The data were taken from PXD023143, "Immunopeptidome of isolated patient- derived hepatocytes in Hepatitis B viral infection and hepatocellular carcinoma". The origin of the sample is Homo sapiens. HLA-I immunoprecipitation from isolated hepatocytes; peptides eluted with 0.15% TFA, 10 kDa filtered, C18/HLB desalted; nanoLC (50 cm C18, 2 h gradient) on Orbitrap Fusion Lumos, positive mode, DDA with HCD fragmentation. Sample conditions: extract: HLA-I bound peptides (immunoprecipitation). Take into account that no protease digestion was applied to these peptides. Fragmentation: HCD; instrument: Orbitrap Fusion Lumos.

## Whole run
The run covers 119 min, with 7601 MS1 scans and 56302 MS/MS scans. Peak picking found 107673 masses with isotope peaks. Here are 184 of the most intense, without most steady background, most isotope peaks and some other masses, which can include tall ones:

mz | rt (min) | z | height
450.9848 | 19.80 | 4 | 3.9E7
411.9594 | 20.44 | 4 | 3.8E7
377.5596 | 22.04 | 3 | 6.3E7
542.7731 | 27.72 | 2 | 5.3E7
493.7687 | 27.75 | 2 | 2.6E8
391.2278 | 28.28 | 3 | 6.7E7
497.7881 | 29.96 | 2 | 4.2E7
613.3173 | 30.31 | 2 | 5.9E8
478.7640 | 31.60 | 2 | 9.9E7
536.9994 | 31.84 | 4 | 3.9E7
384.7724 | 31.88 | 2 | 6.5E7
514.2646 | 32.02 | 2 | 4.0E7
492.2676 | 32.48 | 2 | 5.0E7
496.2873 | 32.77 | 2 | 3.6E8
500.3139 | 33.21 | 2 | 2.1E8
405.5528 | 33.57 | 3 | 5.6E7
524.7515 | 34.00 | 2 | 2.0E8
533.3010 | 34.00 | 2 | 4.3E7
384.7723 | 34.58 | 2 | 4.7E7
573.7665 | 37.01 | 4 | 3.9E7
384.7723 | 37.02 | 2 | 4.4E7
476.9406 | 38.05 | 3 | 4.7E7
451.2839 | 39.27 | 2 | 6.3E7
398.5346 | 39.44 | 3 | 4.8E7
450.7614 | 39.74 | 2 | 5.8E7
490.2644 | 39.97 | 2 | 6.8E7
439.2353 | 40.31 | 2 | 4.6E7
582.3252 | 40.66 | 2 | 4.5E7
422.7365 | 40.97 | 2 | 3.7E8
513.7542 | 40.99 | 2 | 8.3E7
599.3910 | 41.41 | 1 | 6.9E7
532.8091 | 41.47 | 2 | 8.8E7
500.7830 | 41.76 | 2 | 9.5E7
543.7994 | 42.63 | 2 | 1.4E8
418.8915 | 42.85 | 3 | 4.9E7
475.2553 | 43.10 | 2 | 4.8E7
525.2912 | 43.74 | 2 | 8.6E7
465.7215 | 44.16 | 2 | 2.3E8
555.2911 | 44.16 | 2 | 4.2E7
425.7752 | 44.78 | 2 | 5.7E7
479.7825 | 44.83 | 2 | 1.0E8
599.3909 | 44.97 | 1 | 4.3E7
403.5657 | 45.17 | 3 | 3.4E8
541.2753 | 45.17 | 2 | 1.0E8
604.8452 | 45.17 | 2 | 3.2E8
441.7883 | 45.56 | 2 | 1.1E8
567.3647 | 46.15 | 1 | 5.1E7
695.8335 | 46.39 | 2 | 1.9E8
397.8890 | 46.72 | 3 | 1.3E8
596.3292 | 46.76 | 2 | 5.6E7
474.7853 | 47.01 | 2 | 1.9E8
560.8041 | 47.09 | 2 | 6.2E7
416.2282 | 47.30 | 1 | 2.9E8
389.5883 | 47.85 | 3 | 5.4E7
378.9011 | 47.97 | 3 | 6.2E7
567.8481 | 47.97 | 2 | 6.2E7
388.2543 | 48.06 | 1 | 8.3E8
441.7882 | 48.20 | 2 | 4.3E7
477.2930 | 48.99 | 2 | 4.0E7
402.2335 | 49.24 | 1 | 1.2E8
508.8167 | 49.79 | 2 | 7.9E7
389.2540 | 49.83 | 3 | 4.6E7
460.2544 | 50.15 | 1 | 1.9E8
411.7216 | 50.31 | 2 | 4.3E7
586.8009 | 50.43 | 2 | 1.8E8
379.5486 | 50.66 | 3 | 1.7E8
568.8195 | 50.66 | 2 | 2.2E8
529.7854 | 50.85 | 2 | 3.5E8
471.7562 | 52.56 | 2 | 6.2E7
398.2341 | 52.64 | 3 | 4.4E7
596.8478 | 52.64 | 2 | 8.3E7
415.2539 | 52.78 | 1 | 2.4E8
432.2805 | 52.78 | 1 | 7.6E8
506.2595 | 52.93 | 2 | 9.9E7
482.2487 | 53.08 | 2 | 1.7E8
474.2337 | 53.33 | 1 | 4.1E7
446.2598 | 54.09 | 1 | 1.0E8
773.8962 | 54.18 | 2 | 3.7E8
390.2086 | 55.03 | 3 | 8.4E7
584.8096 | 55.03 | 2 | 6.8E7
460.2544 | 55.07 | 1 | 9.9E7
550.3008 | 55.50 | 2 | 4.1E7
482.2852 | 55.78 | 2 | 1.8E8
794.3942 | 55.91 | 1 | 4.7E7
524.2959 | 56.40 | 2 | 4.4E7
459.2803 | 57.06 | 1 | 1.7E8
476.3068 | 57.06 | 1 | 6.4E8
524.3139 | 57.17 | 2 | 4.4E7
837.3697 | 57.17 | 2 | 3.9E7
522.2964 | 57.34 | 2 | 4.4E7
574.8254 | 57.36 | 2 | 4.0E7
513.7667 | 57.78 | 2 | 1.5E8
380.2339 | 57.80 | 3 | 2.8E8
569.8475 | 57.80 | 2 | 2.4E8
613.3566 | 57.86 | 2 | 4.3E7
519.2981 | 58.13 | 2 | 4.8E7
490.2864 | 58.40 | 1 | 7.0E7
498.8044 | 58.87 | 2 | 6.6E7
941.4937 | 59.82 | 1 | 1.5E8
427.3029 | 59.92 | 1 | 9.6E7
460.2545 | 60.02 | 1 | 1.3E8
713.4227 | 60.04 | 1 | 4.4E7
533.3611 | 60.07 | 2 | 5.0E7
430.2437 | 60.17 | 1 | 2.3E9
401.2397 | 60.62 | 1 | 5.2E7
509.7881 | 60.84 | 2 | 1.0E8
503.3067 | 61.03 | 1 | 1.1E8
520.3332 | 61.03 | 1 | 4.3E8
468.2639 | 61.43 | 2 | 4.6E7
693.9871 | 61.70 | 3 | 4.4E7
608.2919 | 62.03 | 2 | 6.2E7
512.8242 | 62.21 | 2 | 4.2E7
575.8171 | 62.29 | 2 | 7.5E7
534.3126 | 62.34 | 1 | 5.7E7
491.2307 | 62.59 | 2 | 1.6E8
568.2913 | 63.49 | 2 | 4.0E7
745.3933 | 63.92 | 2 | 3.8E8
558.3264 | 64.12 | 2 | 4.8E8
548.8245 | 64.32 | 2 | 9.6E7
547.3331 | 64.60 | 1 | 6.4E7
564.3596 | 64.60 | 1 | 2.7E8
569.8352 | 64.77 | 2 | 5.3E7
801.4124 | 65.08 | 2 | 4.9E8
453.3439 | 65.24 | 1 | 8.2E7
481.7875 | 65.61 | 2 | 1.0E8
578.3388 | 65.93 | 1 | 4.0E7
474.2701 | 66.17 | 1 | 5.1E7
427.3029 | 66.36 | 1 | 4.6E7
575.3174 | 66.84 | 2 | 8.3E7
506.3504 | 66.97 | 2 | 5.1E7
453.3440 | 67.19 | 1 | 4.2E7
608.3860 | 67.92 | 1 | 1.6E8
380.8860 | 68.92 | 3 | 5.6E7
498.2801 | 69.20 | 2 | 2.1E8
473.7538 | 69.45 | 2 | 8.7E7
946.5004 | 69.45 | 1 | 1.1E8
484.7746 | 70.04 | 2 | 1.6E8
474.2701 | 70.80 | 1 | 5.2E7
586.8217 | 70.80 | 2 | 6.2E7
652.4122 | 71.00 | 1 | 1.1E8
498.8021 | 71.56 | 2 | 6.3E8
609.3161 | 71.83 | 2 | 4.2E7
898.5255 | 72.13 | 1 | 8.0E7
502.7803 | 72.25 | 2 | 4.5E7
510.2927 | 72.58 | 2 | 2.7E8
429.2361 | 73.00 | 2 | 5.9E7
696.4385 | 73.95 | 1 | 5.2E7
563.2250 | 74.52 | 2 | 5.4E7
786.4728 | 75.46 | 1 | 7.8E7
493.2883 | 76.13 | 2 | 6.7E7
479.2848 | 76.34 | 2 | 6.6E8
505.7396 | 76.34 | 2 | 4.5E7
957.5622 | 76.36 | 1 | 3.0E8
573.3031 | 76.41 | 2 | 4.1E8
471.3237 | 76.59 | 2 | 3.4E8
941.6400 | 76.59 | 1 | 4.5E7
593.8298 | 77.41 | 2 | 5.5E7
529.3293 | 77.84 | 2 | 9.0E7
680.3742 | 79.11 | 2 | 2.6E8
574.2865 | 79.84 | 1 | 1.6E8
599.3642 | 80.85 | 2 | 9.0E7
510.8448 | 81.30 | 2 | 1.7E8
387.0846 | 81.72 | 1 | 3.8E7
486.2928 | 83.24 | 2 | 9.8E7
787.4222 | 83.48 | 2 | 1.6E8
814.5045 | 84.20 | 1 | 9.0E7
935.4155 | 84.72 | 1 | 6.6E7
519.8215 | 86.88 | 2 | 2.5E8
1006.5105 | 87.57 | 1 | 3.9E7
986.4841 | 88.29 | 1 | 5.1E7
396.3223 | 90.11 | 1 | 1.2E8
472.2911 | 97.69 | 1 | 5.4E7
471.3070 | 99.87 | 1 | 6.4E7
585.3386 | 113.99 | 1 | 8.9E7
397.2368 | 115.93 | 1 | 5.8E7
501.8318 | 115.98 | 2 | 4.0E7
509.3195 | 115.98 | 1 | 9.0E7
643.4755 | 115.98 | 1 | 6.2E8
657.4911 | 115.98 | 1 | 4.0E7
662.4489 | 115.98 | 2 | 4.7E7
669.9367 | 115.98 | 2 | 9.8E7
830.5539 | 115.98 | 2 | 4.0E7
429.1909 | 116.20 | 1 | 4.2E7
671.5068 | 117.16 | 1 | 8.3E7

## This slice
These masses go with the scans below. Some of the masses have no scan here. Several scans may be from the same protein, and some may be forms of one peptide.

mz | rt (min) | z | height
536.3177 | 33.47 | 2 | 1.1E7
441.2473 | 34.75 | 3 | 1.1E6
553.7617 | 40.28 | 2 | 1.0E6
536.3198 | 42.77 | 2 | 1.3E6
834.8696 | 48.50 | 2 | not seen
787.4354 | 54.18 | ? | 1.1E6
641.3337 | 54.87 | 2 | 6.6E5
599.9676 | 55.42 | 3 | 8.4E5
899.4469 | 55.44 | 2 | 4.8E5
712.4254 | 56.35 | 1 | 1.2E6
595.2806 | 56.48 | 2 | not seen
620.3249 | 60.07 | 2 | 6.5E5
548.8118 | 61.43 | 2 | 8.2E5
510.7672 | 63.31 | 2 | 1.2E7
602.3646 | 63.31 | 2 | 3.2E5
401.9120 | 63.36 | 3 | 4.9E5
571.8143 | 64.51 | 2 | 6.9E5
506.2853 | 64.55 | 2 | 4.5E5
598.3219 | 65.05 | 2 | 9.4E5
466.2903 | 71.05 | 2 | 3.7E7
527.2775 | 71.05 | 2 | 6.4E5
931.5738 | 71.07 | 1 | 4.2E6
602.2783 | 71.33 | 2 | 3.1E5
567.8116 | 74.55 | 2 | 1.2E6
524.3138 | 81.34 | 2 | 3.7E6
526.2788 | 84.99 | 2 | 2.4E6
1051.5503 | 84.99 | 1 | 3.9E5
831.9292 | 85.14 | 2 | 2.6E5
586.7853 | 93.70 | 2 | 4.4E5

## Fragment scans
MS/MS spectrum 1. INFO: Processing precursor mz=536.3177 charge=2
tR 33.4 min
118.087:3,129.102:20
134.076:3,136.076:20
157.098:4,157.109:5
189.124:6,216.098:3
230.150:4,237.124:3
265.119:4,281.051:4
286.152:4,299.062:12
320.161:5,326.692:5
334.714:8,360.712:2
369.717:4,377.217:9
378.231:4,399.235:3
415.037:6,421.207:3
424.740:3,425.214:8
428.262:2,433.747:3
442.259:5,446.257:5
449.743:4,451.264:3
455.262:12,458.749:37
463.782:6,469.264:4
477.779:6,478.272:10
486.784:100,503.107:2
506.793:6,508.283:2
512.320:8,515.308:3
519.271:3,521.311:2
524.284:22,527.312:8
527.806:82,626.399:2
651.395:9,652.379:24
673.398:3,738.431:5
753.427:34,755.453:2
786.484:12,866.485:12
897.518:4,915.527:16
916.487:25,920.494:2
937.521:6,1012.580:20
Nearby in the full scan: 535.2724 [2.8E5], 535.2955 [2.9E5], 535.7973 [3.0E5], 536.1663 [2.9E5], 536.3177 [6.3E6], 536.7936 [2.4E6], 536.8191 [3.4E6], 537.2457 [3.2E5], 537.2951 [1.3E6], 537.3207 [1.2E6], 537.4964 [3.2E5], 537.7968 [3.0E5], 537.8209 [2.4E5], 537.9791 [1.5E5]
Peptide: RELIRSQAV
Posterior probability: 99%
Source protein: PALM2-AKAP2 fusion protein (PALM2AKAP2, Q9Y2D5)
Peak identities: y1 at 118.087; y2 at 189.124; b2 at 286.152; b5(2+) at 334.714; b6-NH3(2+) at 369.717; b6(2+) at 378.231; b3 at 399.235; b7-NH3(2+) at 433.747; b7(2+) at 442.259; b8-NH3(2+) at 469.264; b8(2+) at 477.779; b4 at 512.320; p-H2O(2+) at 527.312; p-NH3(2+) at 527.806; b5-NH3 at 651.395; y6 at 673.398; b6-NH3 at 738.431; b6 at 755.453; y7 at 786.484; b7-NH3 at 866.485; y8-H2O at 897.518; y8 at 915.527; b8-NH3 at 937.521
Probably co-isolated: GVYTKVSRY (2+, m/z 536.79): b2 at 157.098; b3 at 320.161; b4 at 421.207; y3 at 425.214; y4 at 524.284; y5 at 652.379; y6 at 753.427; y7 at 916.487

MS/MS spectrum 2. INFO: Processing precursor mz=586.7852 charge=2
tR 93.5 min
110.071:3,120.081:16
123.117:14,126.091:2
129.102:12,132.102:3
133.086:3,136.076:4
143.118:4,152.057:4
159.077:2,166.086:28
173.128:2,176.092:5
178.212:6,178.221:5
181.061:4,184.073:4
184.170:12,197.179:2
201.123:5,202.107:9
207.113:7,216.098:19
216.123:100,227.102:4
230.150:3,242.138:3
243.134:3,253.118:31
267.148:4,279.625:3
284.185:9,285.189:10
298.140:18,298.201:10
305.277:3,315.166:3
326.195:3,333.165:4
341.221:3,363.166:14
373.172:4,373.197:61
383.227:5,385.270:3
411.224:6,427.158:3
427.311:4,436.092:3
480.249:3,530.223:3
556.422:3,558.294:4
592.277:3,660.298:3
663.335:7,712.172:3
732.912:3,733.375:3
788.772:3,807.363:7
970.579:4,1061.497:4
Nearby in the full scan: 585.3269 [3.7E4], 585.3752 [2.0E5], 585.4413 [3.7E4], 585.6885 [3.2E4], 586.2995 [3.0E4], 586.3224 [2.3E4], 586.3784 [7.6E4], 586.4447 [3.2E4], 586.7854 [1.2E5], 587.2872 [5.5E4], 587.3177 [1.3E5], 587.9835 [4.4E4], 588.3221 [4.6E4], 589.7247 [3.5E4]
Peptide: SQFFPEAISF
Posterior probability: 99%
Source protein: Dual specificity protein phosphatase 6 (DUSP6, Q16828) (or a close relative)
Peak identities: immonium F at 120.081; y1 at 166.086; b2 at 216.098; y2 at 253.118; int. PEA at 298.140; b3 at 363.166; int. PEAI at 411.224; y6 at 663.335; b7 at 807.363

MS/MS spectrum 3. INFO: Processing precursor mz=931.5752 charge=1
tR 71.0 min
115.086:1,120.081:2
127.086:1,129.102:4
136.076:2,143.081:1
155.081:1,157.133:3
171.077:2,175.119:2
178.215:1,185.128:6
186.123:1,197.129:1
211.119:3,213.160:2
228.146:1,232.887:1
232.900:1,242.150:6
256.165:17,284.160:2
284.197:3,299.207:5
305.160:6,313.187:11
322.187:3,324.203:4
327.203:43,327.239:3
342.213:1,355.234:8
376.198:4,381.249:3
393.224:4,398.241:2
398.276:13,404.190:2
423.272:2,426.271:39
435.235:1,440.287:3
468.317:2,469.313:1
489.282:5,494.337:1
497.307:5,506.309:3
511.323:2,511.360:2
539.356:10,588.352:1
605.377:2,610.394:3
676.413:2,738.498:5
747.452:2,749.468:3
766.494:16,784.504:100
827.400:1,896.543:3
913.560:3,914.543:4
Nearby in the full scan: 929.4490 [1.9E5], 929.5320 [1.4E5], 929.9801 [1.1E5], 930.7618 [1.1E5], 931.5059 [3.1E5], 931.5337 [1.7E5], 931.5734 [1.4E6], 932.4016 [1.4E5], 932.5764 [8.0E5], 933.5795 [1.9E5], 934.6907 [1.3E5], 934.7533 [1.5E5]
Peptide: AIAAVIARF
Posterior probability: 99%
Source protein: Interferon alpha-inducible protein 27, mitochondrial (IFI27, P40305)
Peak identities: int. AA-CO at 115.086; immonium F at 120.081; int. AA at 143.081; a2 at 157.133; b2 at 185.128; int. VI at 213.160; int. AR at 228.146; int. AAV at 242.150; b3 at 256.165; int. AVI at 284.197; a4 at 299.207; y2 at 322.187; b4 at 327.203; int. IAAV at 355.234; y3 at 393.224; a5 at 398.276; b5 at 426.271; y4-NH3 at 489.282; y4 at 506.309; a6 at 511.360; b6 at 539.356; y5-NH3 at 588.352; y5 at 605.377; b7 at 610.394; y6 at 676.413; a8 at 738.498; y7 at 747.452; b8-NH3 at 749.468; b8 at 766.494; p-H2O at 913.560; p-NH3 at 914.543

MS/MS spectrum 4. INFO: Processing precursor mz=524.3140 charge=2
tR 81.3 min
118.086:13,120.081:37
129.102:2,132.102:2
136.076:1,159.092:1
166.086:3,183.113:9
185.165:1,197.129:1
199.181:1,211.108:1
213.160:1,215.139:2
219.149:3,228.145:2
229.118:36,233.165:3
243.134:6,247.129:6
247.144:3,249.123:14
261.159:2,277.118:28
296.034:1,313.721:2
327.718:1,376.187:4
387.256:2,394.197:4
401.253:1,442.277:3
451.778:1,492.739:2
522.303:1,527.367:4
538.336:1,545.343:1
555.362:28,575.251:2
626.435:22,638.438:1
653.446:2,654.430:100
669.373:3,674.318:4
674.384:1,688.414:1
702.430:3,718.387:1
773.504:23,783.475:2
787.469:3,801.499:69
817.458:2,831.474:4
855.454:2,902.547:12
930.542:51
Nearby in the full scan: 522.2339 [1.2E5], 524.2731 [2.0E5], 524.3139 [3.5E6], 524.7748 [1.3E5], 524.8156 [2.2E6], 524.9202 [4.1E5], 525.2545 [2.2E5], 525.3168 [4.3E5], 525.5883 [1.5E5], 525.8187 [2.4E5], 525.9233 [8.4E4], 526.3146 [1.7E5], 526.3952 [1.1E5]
Peptide: ARTLLVFEV
Posterior probability: 99%
Source protein: Plasma protease C1 inhibitor (SERPING1, P05155)
Peak identities: y1 at 118.086; immonium F at 120.081; int. LV-CO at 185.165; int. TL-H2O at 197.129; int. LV at 213.160; int. TL at 215.139; int. VF-CO at 219.149; b2 at 228.145; y2-H2O at 229.118; y2 at 247.129; int. VF at 247.144; int. FE-CO at 249.123; int. FE at 277.118; b6(2+) at 327.718; y3-H2O at 376.187; y3 at 394.197; b7(2+) at 401.253; b4 at 442.277; a5 at 527.367; b5-NH3 at 538.336; b5 at 555.362; a6 at 626.435; b6 at 654.430; a7 at 773.504; b7 at 801.499; a8 at 902.547; b8 at 930.542

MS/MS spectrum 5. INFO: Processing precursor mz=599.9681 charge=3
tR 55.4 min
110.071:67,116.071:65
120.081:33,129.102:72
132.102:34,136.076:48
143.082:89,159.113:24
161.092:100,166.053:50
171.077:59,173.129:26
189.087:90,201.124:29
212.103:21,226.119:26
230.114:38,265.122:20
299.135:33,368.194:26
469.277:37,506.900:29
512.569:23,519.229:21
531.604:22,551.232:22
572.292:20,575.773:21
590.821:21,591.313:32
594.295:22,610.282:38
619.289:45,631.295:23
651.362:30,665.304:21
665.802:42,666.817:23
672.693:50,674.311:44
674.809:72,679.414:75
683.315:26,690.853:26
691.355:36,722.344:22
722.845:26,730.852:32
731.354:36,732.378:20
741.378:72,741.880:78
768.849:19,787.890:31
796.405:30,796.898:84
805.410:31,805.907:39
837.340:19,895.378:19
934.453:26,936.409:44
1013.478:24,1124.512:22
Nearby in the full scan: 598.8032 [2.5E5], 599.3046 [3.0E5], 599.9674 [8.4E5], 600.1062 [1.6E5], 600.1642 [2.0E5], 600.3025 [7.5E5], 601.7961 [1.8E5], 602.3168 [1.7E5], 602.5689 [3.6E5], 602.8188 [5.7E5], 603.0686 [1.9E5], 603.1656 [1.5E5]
Peptide: STQTAEDKEEPLHSII
Posterior probability: 90%
Source protein: Heat shock protein 75 kDa, mitochondrial (TRAP1, Q12931)
Peak identities: immonium H at 110.071; y1 at 132.102; a2 at 161.092; b2-H2O at 171.077; b2 at 189.087; b3-H2O at 299.135; y4 at 469.277; p-NH3(3+) at 594.295; y6 at 679.414; y12(2+) at 690.853; y12(2+) iso1 at 691.355; y13-H2O(2+) at 732.378; y13(2+) at 741.378; y13(2+) iso1 at 741.880; b14-NH3(2+) at 768.849; y14-H2O(2+) at 796.405; y14-NH3(2+) at 796.898; y14(2+) at 805.410; y14(2+) iso1 at 805.907

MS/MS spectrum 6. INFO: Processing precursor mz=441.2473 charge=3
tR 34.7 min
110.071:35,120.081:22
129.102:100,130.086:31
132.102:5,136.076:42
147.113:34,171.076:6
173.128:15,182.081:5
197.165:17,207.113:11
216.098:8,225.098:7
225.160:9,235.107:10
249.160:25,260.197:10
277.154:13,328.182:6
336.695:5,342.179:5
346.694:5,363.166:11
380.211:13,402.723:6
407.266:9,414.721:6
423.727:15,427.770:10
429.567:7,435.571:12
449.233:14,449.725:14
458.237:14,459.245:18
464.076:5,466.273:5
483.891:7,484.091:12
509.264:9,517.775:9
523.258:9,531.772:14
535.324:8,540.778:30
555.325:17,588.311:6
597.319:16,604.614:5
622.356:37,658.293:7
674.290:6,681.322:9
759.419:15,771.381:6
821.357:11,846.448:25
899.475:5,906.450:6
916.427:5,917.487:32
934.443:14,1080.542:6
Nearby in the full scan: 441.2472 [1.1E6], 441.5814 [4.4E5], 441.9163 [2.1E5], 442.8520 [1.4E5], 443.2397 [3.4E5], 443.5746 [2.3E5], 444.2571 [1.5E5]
Peptide: KLYASHSQFIK
Posterior probability: 99%
Source protein: ADP-ribose pyrophosphatase, mitochondrial (NUDT9, Q9BW91)
Peak identities: immonium H at 110.071; immonium F at 120.081; y1-H2O at 129.102; y1-NH3 at 130.086; immonium Y at 136.076; y1 at 147.113; int. YA-CO at 207.113; int. SQ at 216.098; int. SH at 225.098; b2-NH3 at 225.160; int. YA at 235.107; int. LY-CO at 249.160; y2 at 260.197; int. LY at 277.154; b6-NH3(2+) at 342.179; int. SQF at 363.166; y6(2+) at 380.211; y3 at 407.266; y7-H2O(2+) at 414.721; y7(2+) at 423.727; p-NH3(3+) at 435.571; b8-H2O(2+) at 449.233; b8-NH3(2+) at 449.725; b8(2+) at 458.237; y8(2+) at 459.245; b9-NH3(2+) at 523.258; b9(2+) at 531.772; y4 at 535.324; y9(2+) at 540.778; b10(2+) at 588.311; y10(2+) at 597.319; y5 at 622.356; y6 at 759.419; y7 at 846.448; y8-H2O at 899.475; y8 at 917.487; y9 at 1080.542

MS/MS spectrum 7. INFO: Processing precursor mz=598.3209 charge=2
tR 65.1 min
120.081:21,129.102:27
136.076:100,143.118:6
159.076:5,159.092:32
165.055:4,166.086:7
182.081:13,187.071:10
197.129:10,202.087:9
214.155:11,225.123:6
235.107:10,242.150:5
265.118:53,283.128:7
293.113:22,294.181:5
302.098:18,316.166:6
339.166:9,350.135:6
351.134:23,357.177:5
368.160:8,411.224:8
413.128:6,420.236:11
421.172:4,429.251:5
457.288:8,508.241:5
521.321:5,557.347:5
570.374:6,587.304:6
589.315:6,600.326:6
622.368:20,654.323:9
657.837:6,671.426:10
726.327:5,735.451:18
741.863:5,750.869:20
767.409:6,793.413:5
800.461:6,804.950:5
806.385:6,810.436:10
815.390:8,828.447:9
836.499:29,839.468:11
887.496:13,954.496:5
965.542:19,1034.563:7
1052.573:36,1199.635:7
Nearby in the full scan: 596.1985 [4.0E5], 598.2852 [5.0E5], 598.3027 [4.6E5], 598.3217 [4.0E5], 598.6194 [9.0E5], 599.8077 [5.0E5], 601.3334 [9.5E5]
Peptide: QLDPAFIKTY
Posterior probability: 99%
Source protein: 3-mercaptopyruvate sulfurtransferase (MPST, P25325)
Peak identities: immonium F at 120.081; immonium Y at 136.076; y1 at 182.081; a2 at 214.155; b2-NH3 at 225.123; b2 at 242.150; y2-H2O at 265.118; y2 at 283.128; int. PAF at 316.166; b3-H2O at 339.166; b3 at 357.177; y3 at 411.224; y7(2+) at 420.236; int. PAFI at 429.251; b5-NH3 at 508.241; int. PAFIK at 557.347; p-H2O(2+) at 589.315; b6-H2O at 654.323; b7-H2O at 767.409; y7 at 839.468; y8 at 954.496
Probably co-isolated: YEGEDFSETLTRAKF (3+, m/z 598.28): y1 at 166.086; b2 at 293.113; y2 at 294.181; b3 at 350.135; y4 at 521.321; y5 at 622.368; y6 at 735.451; y7 at 836.499; y8 at 965.542; y9 at 1052.573; y10 at 1199.635

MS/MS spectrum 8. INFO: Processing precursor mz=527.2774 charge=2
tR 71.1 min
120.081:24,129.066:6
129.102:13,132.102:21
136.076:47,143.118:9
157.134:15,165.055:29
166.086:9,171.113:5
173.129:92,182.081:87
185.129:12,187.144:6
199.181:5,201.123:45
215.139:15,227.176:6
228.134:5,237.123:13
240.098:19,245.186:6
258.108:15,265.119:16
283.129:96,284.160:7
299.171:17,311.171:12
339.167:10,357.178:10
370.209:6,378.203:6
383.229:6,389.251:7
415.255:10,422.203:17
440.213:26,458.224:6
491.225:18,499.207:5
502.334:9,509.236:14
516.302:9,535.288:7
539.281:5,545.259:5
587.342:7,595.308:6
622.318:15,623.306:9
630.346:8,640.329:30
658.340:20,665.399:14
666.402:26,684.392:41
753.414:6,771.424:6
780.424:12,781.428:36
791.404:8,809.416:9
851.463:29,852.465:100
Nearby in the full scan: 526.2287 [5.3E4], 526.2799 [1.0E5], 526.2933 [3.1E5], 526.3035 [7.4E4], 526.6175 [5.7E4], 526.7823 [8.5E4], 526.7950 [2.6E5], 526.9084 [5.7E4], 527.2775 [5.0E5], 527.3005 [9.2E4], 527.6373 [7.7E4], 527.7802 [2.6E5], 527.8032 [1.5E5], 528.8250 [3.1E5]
Peptide: EQVTSLITY
Posterior probability: 99%
Source protein: Sterile alpha motif domain-containing protein 9 (SAMD9, Q5K651)
Peak identities: immonium Y at 136.076; y1 at 182.081; b2-H2O at 240.098; b2 at 258.108; y2-H2O at 265.119; y2 at 283.129; b3-H2O at 339.167; b3 at 357.178; y3-H2O at 378.203; int. TSLI at 415.255; b4-H2O at 440.213; b4 at 458.224; b5 at 545.259; a6 at 630.346; b6-H2O at 640.329; b6 at 658.340; b7-H2O at 753.414; b7 at 771.424
Probably co-isolated: SLADYILTR (2+, m/z 526.29): b2 at 201.123; y3 at 389.251; y4 at 502.334; y5 at 665.399; y6 at 780.424; y7 at 851.463

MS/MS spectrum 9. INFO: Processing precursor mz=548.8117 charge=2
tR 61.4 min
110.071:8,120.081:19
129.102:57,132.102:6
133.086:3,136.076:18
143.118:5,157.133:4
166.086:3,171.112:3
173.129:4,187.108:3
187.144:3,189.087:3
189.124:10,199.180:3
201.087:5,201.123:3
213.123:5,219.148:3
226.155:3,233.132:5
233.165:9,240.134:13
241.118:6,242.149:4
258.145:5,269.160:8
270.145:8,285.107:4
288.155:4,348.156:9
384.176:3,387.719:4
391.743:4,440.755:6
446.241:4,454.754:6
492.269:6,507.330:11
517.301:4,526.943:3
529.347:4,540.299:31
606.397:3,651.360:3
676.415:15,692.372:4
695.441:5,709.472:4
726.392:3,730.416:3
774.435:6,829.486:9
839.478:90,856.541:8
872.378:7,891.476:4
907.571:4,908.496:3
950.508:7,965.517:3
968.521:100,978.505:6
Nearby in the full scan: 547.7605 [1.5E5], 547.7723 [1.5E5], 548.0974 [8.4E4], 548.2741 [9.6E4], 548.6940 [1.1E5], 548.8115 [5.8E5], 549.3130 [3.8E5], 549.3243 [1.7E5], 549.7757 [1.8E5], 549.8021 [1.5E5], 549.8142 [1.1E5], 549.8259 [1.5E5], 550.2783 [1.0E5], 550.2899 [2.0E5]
Peptide: KEYFRALGL
Posterior probability: 99%
Source protein: tRNA:m(4)X modification enzyme TRM13 homolog (TRMT13, Q9NUP7)
Peak identities: immonium F at 120.081; y1 at 132.102; immonium Y at 136.076; y2-H2O at 171.112; y2 at 189.124; b2-H2O at 240.134; b2-NH3 at 241.118; int. ALG at 242.149; b2 at 258.145; b7-NH3(2+) at 446.241; b7(2+) at 454.754; y5 at 529.347; p-NH3(2+) at 540.299; y6 at 676.415; y7 at 839.478; b7-NH3 at 891.476; b7 at 908.496; y8-H2O at 950.508; b8 at 965.517; y8 at 968.521

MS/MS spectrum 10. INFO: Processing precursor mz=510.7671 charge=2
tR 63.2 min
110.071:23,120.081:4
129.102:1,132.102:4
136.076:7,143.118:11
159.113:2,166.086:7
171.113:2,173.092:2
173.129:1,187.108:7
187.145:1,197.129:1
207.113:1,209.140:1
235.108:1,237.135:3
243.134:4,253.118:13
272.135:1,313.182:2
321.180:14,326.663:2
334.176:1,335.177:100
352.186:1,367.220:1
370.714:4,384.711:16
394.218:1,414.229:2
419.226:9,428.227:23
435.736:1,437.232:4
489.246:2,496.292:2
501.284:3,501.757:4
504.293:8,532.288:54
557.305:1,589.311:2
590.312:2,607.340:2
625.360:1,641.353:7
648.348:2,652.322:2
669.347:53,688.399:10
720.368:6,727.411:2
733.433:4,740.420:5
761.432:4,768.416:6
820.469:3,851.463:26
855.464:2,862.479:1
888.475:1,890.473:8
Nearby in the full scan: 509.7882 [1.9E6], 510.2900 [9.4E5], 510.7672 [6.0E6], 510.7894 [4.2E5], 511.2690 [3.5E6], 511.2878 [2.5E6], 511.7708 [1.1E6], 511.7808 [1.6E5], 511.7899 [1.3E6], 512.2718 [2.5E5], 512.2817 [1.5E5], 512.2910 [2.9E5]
Peptide: RDFIHVSF
Posterior probability: 99%
Source protein: Diacylglycerol lipase-beta (DAGLB, Q8NCG7)
Peak identities: immonium H at 110.071; immonium F at 120.081; int. VS-CO at 159.113; y1 at 166.086; int. VS at 187.108; int. HV-CO at 209.140; y2-H2O at 235.108; int. HV at 237.135; y2 at 253.118; b2 at 272.135; b5-NH3(2+) at 326.663; y3-H2O at 334.176; b5(2+) at 335.177; y3 at 352.186; b6(2+) at 384.711; b7-H2O(2+) at 419.226; b7(2+) at 428.227; y4 at 489.246; p-H2O(2+) at 501.757; a4 at 504.293; b4 at 532.288; a5 at 641.353; b5-NH3 at 652.322; b5 at 669.347; a6 at 740.420; b6 at 768.416
Probably co-isolated: GLYGRTIEL (2+, m/z 511.29): y1 at 132.102; b2 at 171.113; b6 at 648.348; y6 at 688.399; b7 at 761.432; y7 at 851.463; b8 at 890.473

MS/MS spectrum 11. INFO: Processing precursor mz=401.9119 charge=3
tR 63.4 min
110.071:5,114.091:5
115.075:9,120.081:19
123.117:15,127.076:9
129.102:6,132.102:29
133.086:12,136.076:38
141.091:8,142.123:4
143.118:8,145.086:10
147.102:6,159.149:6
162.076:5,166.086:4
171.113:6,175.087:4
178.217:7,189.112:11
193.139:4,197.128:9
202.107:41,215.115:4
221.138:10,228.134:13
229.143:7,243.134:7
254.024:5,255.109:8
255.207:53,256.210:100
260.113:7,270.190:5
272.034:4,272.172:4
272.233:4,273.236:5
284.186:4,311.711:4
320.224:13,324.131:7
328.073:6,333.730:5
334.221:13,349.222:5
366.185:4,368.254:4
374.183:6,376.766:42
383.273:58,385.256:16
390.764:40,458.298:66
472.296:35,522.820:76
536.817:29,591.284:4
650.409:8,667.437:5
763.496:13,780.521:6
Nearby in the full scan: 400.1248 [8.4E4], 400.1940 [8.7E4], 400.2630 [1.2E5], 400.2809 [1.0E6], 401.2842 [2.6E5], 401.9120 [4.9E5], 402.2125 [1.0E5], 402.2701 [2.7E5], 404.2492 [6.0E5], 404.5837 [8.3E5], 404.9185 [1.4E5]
Peptide: RQRIILYEL
Posterior probability: 99%
Source protein: Voltage-gated chloride channel TMC4 (TMC4, Q7Z404)
Peak identities: y1-H2O at 114.091; y1 at 132.102; immonium Y at 136.076; b3(2+) at 221.138; y2-H2O at 243.134; b5(2+) at 334.221; int. RII at 383.273; b6(2+) at 390.764; b7(2+) at 472.296; b8(2+) at 536.817; b5-NH3 at 650.409; b5 at 667.437; b6-NH3 at 763.496; b6 at 780.521

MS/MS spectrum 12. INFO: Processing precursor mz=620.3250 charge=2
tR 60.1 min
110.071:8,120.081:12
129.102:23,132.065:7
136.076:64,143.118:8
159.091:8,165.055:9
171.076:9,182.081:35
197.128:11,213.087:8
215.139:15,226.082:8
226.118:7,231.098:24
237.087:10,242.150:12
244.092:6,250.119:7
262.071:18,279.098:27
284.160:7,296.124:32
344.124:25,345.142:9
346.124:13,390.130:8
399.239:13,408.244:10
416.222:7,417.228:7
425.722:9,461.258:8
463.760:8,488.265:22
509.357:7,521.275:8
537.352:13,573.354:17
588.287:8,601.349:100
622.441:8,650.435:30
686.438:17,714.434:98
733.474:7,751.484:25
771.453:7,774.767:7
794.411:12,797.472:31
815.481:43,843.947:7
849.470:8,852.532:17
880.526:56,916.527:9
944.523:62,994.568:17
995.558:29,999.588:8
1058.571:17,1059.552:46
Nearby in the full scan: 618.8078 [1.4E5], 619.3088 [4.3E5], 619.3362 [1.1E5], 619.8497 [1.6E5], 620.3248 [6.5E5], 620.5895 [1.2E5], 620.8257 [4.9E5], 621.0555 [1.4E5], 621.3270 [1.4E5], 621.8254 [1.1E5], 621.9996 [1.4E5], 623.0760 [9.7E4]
Peptide: RM[Oxidation]IAILTENY
Posterior probability: 99%
Source protein: Threonine--tRNA ligase 1, cytoplasmic (TARS1, P26639)
Peak identities: immonium Y at 136.076; y1 at 182.081; int. LT-H2O at 197.128; int. TE-H2O at 213.087; int. LT at 215.139; int. EN-H2O at 226.082; int. TE at 231.098; int. EN at 244.092; y2-NH3 at 279.098; y2 at 296.124; int. TEN at 345.142; b7-H2O(2+) at 399.239; b7(2+) at 408.244; b3 at 417.228; b8-H2O(2+) at 463.760; b4 at 488.265; b9-NH3(2+) at 521.275; b5-CH4SO at 537.352; a5 at 573.354; b5 at 601.349; b6-CH4SO at 650.435; a6 at 686.438; b6 at 714.434; b7-CH4SO at 751.484; b7-H2O at 797.472; b7 at 815.481; b8-CH4SO at 880.526; a8 at 916.527; b8 at 944.523; b9-CH4SO at 994.568; b9 at 1058.571

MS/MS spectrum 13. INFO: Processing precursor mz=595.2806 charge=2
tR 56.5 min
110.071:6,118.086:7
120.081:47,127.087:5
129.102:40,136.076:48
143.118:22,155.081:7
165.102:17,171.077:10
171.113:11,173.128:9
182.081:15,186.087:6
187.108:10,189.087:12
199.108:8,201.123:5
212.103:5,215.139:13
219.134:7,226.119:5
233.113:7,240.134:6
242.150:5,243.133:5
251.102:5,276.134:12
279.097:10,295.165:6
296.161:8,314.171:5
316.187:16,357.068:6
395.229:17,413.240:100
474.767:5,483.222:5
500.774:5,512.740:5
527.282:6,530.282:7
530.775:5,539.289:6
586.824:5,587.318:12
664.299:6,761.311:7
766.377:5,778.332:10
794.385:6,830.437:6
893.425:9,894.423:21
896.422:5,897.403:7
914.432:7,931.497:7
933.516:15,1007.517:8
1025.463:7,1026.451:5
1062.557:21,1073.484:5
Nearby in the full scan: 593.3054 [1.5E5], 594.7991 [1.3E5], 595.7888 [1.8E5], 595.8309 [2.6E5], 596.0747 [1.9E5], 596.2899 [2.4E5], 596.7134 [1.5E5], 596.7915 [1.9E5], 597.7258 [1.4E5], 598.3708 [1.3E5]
Peptide: FQQDKFYDV
Posterior probability: 95%
Source protein: Cysteine sulfinic acid decarboxylase (CSAD, Q9Y600) (or a close relative)
Peak identities: y1 at 118.086; immonium F at 120.081; immonium Y at 136.076; y2 at 233.113; b2 at 276.134; y8-H2O(2+) at 512.740; b6 at 794.385; y7-H2O at 896.422; y7-NH3 at 897.403; y7 at 914.432; y8-NH3 at 1025.463
Probably co-isolated: GLYDSQNPPTV (2+, m/z 595.79): b2 at 171.113; y2 at 219.134; y3 at 316.187; y4 at 413.240; y5 at 527.282; b6 at 664.299; b7 at 778.332; b10 at 1073.484

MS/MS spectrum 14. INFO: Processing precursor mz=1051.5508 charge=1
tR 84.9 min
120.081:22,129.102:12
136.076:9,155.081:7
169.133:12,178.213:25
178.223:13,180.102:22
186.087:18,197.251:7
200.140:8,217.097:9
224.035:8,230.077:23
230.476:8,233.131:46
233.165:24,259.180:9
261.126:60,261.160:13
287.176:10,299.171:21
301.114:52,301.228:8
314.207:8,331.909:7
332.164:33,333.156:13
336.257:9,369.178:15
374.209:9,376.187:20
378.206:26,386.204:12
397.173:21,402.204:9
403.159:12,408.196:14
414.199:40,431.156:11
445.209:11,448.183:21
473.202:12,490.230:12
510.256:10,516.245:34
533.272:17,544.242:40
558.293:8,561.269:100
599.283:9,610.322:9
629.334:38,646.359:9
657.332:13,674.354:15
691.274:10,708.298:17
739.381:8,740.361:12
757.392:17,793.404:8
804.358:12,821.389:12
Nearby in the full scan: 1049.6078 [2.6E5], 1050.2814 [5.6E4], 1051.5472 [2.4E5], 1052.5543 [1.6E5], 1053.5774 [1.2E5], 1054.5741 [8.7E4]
Peptide: FLDNAIM[Oxidation]IV
Posterior probability: 99%
Source protein: Transmembrane protein 65 (TMEM65, Q6PI78)
Peak identities: immonium F at 120.081; a2 at 233.165; b2 at 261.160; int. NAI at 299.171; int. DNA at 301.114; y3-CH4SO at 314.207; int. AIM[Oxidation] at 332.164; int. IM[Oxidation]I at 374.209; b3 at 376.187; y3 at 378.206; int. LDNA at 414.199; b4-NH3 at 473.202; b4 at 490.230; a5 at 533.272; b5-NH3 at 544.242; b5 at 561.269; a6 at 646.359; b6-NH3 at 657.332; b6 at 674.354; b7-CH4SO at 757.392; b7-NH3 at 804.358; b7 at 821.389

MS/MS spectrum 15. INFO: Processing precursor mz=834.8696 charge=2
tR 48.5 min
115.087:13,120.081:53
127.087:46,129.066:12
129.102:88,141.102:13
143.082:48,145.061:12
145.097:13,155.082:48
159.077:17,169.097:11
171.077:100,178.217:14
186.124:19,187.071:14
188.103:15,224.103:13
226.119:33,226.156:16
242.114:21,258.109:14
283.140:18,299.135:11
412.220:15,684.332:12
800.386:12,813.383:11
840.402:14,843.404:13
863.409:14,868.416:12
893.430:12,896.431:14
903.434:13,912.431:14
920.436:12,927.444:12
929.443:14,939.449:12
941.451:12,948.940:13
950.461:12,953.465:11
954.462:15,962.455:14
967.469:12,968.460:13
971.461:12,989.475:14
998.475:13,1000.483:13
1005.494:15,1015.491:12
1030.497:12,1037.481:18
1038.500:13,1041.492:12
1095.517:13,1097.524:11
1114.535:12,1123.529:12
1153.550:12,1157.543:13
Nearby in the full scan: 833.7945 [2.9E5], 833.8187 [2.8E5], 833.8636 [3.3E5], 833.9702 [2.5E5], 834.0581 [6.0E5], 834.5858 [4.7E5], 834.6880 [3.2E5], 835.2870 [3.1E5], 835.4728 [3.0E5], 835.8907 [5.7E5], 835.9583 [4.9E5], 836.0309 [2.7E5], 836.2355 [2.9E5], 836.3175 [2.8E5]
Peptide: no confident match

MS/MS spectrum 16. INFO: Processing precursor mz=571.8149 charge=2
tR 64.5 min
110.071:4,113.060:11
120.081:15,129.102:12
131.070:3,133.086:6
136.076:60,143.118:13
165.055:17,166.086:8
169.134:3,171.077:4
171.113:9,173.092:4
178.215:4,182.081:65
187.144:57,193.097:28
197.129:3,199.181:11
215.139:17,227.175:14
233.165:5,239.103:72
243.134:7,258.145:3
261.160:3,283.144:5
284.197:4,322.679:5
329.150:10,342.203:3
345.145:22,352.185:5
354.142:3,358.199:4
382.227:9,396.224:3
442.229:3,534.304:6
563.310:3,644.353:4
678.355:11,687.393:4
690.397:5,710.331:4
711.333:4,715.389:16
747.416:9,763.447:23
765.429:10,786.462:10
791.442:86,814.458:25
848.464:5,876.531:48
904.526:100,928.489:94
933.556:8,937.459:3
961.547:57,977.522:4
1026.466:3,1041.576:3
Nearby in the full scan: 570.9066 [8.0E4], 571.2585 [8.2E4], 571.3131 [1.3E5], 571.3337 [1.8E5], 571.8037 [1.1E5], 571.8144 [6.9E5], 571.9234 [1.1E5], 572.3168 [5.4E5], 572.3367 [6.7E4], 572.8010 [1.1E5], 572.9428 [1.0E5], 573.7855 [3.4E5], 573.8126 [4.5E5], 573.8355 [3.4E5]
Peptide: TLYRSGLLGY
Posterior probability: 99%
Source protein: Complement C1r subcomponent-like protein (C1RL, Q9NZP8)
Peak identities: immonium Y at 136.076; int. GL-CO at 143.118; int. GL at 171.113; y1 at 182.081; a2 at 187.144; b2-H2O at 197.129; int. LL-CO at 199.181; b2 at 215.139; int. LL at 227.175; y2 at 239.103; int. SGL at 258.145; int. GLL at 284.197; y3 at 352.185; b7(2+) at 396.224; b4 at 534.304; b6 at 678.355; y7-H2O at 747.416; a7 at 763.447; y7 at 765.429; b7 at 791.442; a8 at 876.531; b8 at 904.526; y8 at 928.489; a9 at 933.556; b9 at 961.547; y9 at 1041.576

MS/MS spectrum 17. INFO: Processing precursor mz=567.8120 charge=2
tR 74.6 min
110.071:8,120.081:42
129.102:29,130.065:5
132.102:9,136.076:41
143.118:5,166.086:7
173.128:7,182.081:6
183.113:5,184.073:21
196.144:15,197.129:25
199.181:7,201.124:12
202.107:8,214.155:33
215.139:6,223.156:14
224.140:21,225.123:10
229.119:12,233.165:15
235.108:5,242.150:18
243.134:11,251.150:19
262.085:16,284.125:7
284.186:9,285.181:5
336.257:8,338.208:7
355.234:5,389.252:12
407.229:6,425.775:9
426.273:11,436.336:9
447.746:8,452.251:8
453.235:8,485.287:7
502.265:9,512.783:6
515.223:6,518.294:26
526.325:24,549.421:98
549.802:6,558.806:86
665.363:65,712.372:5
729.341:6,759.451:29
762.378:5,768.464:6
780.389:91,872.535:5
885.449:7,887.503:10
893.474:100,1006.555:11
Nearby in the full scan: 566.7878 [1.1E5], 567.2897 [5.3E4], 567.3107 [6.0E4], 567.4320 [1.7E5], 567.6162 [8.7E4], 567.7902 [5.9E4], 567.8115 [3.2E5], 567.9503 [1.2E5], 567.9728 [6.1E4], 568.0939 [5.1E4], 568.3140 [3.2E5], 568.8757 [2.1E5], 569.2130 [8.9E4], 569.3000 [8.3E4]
Peptide: QLLDFERTL
Posterior probability: 99%
Source protein: Dual specificity protein phosphatase 6 (DUSP6, Q16828) (or a close relative)
Peak identities: immonium F at 120.081; y1 at 132.102; int. LD-CO at 201.124; a2 at 214.155; y2-H2O at 215.139; b2-H2O at 224.140; b2-NH3 at 225.123; int. LD at 229.119; b2 at 242.150; b3-NH3 at 338.208; b3 at 355.234; y3 at 389.252; b4-H2O at 452.251; b4-NH3 at 453.235; b8(2+) at 502.265; y4 at 518.294; p-H2O(2+) at 558.806; y5 at 665.363; b6-NH3 at 729.341; y6-H2O at 762.378; y6 at 780.389; b7-NH3 at 885.449; y7 at 893.474; y8 at 1006.555

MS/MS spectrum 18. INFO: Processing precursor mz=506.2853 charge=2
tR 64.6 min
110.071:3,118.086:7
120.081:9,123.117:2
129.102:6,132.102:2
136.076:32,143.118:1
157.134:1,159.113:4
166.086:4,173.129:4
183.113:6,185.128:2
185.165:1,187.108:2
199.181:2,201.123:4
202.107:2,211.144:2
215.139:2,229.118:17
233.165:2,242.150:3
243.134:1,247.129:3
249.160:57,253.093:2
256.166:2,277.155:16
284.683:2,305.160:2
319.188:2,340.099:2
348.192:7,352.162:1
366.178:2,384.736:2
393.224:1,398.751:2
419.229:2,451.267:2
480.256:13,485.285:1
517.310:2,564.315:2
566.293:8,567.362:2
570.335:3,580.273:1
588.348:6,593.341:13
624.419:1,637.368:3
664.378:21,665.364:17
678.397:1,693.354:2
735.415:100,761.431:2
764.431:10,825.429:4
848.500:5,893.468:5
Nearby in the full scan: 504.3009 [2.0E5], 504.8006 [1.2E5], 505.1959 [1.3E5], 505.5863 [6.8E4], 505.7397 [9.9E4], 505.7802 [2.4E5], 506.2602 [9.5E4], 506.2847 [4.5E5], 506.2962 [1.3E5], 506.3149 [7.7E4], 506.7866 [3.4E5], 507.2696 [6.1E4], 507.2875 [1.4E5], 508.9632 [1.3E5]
Peptide: YIAAISARF
Posterior probability: 99%
Source protein: Cytoplasmic polyadenylation element-binding protein 2 (CPEB2, Q7Z5Q1) (or a close relative)
Peak identities: immonium F at 120.081; immonium Y at 136.076; int. IA-CO at 157.134; y1 at 166.086; int. IS-CO at 173.129; int. IS-H2O at 183.113; int. IA at 185.128; int. IS at 201.123; a2 at 249.160; int. IAA at 256.166; b2 at 277.155; y2-NH3 at 305.160; b3 at 348.192; y3 at 393.224; b4 at 419.229; y4 at 480.256; y5 at 593.341; y6 at 664.378; y7 at 735.415; y8 at 848.500

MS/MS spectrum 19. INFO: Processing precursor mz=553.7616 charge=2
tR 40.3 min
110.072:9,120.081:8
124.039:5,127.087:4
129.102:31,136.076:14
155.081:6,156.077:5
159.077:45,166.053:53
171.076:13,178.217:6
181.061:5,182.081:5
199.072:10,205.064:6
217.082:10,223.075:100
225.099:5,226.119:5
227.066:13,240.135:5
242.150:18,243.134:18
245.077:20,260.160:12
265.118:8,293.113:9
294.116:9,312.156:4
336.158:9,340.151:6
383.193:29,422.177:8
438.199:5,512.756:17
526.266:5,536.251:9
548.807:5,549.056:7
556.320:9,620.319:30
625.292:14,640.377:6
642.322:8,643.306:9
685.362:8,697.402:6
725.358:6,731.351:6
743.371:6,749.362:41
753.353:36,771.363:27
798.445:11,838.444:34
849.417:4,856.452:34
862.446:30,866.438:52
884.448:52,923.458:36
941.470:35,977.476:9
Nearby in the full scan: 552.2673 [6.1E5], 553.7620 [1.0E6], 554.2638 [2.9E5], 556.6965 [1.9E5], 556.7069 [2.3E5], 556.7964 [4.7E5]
Peptide: EDLERQIGM[Oxidation]
Posterior probability: 99%
Source protein: Cysteine sulfinic acid decarboxylase (CSAD, Q9Y600)
Peak identities: y2-CH4SO at 159.077; y1 at 166.053; y2-H2O at 205.064; a2 at 217.082; y2 at 223.075; b2-H2O at 227.066; int. QI at 242.150; int. LE at 243.134; b2 at 245.077; y3 at 336.158; b3-H2O at 340.151; y5-CH4SO at 556.320; y5 at 620.319; b5-H2O at 625.292; b5 at 643.306; y6-CH4SO at 685.362; y6-H2O at 731.351; a6 at 743.371; y6 at 749.362; b6-H2O at 753.353; b6 at 771.363; y7-CH4SO at 798.445; a7 at 856.452; y7 at 862.446; b7-H2O at 866.438; b7 at 884.448; b8-H2O at 923.458; b8 at 941.470; y8 at 977.476

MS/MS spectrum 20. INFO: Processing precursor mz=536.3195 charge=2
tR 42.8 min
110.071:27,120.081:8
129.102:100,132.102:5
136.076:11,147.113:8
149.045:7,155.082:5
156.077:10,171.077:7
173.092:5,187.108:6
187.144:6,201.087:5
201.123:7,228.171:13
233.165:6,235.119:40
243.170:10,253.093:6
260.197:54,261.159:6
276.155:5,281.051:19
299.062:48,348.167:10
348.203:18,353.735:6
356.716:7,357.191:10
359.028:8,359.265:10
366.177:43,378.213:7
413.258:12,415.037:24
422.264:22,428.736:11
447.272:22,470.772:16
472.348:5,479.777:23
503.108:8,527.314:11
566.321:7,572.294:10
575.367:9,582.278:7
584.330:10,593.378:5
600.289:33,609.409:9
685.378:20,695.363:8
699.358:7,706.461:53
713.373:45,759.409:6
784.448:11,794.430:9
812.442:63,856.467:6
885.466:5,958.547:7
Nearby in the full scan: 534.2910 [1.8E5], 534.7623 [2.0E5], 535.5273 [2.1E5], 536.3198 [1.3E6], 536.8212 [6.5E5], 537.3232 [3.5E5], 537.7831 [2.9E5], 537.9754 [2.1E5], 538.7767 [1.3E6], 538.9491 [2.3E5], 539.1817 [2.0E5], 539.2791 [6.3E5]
Peptide: LDHPHIVKL
Posterior probability: 99%
Source protein: Protein-tyrosine kinase 2-beta (PTK2B, Q14289)
Peak identities: immonium H at 110.071; y1 at 132.102; a2 at 201.123; int. VK at 228.171; int. HP at 235.119; y2-NH3 at 243.170; int. DH at 253.093; y2 at 260.197; b3-H2O at 348.167; int. PHI at 348.203; y6(2+) at 353.735; b6(2+) at 357.191; y3 at 359.265; b3 at 366.177; y7(2+) at 422.264; int. PHIV at 447.272; b8(2+) at 470.772; y4 at 472.348; y8(2+) at 479.777; p-H2O(2+) at 527.314; a5 at 572.294; int. PHIVK at 575.367; b5-H2O at 582.278; b5 at 600.289; y5 at 609.409; a6 at 685.378; b6-H2O at 695.363; y6 at 706.461; b6 at 713.373; a7 at 784.448; b7-H2O at 794.430; b7 at 812.442; y8 at 958.547

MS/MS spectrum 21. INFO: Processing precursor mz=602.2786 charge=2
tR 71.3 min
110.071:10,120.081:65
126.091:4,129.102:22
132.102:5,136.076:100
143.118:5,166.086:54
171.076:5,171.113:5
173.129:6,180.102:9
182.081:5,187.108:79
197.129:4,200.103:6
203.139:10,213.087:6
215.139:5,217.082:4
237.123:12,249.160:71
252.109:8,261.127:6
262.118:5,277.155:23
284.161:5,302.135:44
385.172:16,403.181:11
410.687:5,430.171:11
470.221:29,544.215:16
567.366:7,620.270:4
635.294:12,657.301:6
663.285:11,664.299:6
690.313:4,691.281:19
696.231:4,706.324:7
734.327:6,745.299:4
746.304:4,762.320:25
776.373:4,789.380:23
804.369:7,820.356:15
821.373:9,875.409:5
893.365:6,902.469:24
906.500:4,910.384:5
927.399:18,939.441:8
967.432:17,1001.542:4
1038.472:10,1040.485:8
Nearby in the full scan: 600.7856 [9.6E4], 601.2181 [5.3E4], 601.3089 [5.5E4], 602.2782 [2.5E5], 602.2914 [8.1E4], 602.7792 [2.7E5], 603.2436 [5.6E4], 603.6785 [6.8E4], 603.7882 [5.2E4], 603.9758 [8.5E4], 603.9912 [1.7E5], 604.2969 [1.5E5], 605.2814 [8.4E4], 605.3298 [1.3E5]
Peptide: YLYEHNFAF
Posterior probability: 99%
Source protein: GPI alpha-1,6-mannosyltransferase 2 (PIGV, Q9NUD9)
Peak identities: immonium H at 110.071; immonium F at 120.081; immonium Y at 136.076; y1 at 166.086; y2 at 237.123; a2 at 249.160; int. HN at 252.109; int. NF at 262.118; b2 at 277.155; b6(2+) at 410.687; int. YEH at 430.171; int. YEHN at 544.215; y5 at 635.294; b5 at 706.324; b6 at 820.356; y7 at 927.399; a7 at 939.441; b7 at 967.432; b8 at 1038.472; y8 at 1040.485

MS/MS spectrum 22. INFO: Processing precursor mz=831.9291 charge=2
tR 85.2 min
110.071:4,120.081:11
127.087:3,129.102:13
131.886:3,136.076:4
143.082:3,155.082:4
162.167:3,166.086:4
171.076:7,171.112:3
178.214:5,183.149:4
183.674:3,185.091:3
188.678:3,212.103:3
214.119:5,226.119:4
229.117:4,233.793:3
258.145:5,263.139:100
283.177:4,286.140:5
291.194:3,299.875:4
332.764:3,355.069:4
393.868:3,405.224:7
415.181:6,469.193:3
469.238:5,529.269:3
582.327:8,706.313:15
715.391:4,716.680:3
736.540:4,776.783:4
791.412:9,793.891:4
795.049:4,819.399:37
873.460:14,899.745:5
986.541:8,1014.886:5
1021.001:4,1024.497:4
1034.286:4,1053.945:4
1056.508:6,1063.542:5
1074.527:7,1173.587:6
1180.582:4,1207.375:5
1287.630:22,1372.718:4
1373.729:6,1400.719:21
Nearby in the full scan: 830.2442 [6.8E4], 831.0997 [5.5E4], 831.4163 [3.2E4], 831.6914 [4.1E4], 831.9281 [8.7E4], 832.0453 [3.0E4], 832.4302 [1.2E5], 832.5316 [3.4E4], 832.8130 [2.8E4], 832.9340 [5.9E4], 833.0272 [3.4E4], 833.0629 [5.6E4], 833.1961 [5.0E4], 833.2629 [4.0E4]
Peptide: DGIEPGHIPGTVNIPF
Posterior probability: 99%
Source protein: 3-mercaptopyruvate sulfurtransferase (MPST, P25325)
Peak identities: immonium H at 110.071; immonium F at 120.081; int. PG-CO at 127.087; int. PG at 155.082; y1 at 166.086; int. GI at 171.112; int. VN at 214.119; a3 at 258.145; y2 at 263.139; b3 at 286.140; int. PGHI at 405.224; b4 at 415.181; int. PGTVN at 469.238; int. PGTVNI at 582.327; b7 at 706.313; b8 at 819.399; b11-H2O at 1056.508; b11 at 1074.527; b12 at 1173.587; b13 at 1287.630; a14 at 1372.718; a14 iso1 at 1373.729; b14 at 1400.719

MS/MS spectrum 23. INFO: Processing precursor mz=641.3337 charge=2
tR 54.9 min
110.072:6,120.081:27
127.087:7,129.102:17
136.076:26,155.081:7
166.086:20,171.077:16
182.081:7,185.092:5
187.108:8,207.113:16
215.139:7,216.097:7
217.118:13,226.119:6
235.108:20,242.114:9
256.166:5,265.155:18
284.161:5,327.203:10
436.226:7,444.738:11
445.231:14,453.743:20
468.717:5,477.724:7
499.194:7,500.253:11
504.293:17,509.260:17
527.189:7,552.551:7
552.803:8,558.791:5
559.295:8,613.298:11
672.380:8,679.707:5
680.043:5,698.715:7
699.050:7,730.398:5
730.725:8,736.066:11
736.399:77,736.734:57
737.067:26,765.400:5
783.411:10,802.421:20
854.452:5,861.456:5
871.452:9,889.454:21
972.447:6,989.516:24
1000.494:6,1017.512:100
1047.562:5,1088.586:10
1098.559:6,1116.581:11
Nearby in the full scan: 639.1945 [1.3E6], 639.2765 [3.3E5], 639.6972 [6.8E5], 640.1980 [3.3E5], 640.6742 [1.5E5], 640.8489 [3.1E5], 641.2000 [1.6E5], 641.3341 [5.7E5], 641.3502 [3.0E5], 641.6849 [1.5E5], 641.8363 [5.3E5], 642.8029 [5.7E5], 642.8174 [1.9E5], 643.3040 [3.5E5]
Peptide: YAIRPSNSQVF
Posterior probability: 99%
Source protein: Angiopoietin-related protein 3 (ANGPTL3, Q9Y5C1)
Peak identities: immonium F at 120.081; immonium Y at 136.076; y1 at 166.086; int. PS at 185.092; a2 at 207.113; int. SQ at 216.097; b2 at 235.108; y2 at 265.155; b8-H2O(2+) at 436.226; b8(2+) at 445.231; b9-H2O(2+) at 500.253; b4 at 504.293; b9(2+) at 509.260; b10(2+) at 558.791; int. PSNSQV at 613.298; b7 at 802.421; a8 at 861.456; b8 at 889.454; a9 at 989.516; b9-NH3 at 1000.494; b9 at 1017.512; y9 at 1047.562; a10 at 1088.586; b10 at 1116.581

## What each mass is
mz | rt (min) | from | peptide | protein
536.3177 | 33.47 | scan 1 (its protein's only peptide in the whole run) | RELIRSQAV | PALM2AKAP2 (rests on one peptide)
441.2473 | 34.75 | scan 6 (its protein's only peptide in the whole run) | KLYASHSQFIK | NUDT9 (rests on one peptide)
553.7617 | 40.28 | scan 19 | EDLERQIGM[Oxidation] | CSAD
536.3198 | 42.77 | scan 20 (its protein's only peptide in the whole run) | LDHPHIVKL | PTK2B (rests on one peptide)
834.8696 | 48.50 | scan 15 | no label | -
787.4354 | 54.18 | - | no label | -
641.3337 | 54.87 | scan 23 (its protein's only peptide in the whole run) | YAIRPSNSQVF | ANGPTL3 (rests on one peptide)
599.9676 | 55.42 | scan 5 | STQTAEDKEEPLHSII | TRAP1
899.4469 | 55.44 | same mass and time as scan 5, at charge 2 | STQTAEDKEEPLHSII | TRAP1
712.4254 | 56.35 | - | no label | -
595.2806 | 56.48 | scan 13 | FQQDKFYDV | CSAD (or a close relative)
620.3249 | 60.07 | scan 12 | RM[Oxidation]IAILTENY | TARS1
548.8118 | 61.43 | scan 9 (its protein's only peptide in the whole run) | KEYFRALGL | TRMT13 (rests on one peptide)
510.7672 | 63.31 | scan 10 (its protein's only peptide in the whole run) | RDFIHVSF | DAGLB (rests on one peptide)
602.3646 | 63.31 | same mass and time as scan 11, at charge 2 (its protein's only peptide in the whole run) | RQRIILYEL | TMC4 (rests on one peptide)
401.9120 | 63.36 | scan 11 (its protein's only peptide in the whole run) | RQRIILYEL | TMC4 (rests on one peptide)
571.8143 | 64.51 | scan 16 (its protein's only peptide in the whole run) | TLYRSGLLGY | C1RL (rests on one peptide)
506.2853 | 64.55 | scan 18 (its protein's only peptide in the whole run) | YIAAISARF | CPEB2 (or a close relative) (rests on one peptide)
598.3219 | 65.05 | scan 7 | QLDPAFIKTY | MPST
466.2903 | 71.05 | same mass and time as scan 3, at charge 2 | AIAAVIARF | IFI27
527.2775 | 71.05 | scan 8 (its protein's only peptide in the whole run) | EQVTSLITY | SAMD9 (rests on one peptide)
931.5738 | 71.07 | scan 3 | AIAAVIARF | IFI27
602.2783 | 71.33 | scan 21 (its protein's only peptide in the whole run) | YLYEHNFAF | PIGV (rests on one peptide)
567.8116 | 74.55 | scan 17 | QLLDFERTL | DUSP6 (or a close relative)
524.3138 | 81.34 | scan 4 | ARTLLVFEV | SERPING1
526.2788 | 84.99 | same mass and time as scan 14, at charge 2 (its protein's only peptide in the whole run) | FLDNAIM[Oxidation]IV | TMEM65 (rests on one peptide)
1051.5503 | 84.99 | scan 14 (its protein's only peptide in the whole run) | FLDNAIM[Oxidation]IV | TMEM65 (rests on one peptide)
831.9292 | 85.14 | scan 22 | DGIEPGHIPGTVNIPF | MPST
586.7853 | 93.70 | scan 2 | SQFFPEAISF | DUSP6 (or a close relative)

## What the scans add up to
- Scans 2 and 17: 2 peptides of Dual specificity protein phosphatase 6 (DUSP6, Q16828). These scans cover residues 269-278 and 339-347 of its 381 residues. Each could also come from a close relative.
- Scans 7 and 22: 2 peptides of 3-mercaptopyruvate sulfurtransferase (MPST, P25325). These scans cover residues 157-166 and 198-213 of its 297 residues.
- Scans 13 and 19: 2 peptides of Cysteine sulfinic acid decarboxylase (CSAD, Q9Y600). These scans cover residues 222-230 and 337-345 of its 493 residues. 1 of the peptides could also come from a close relative.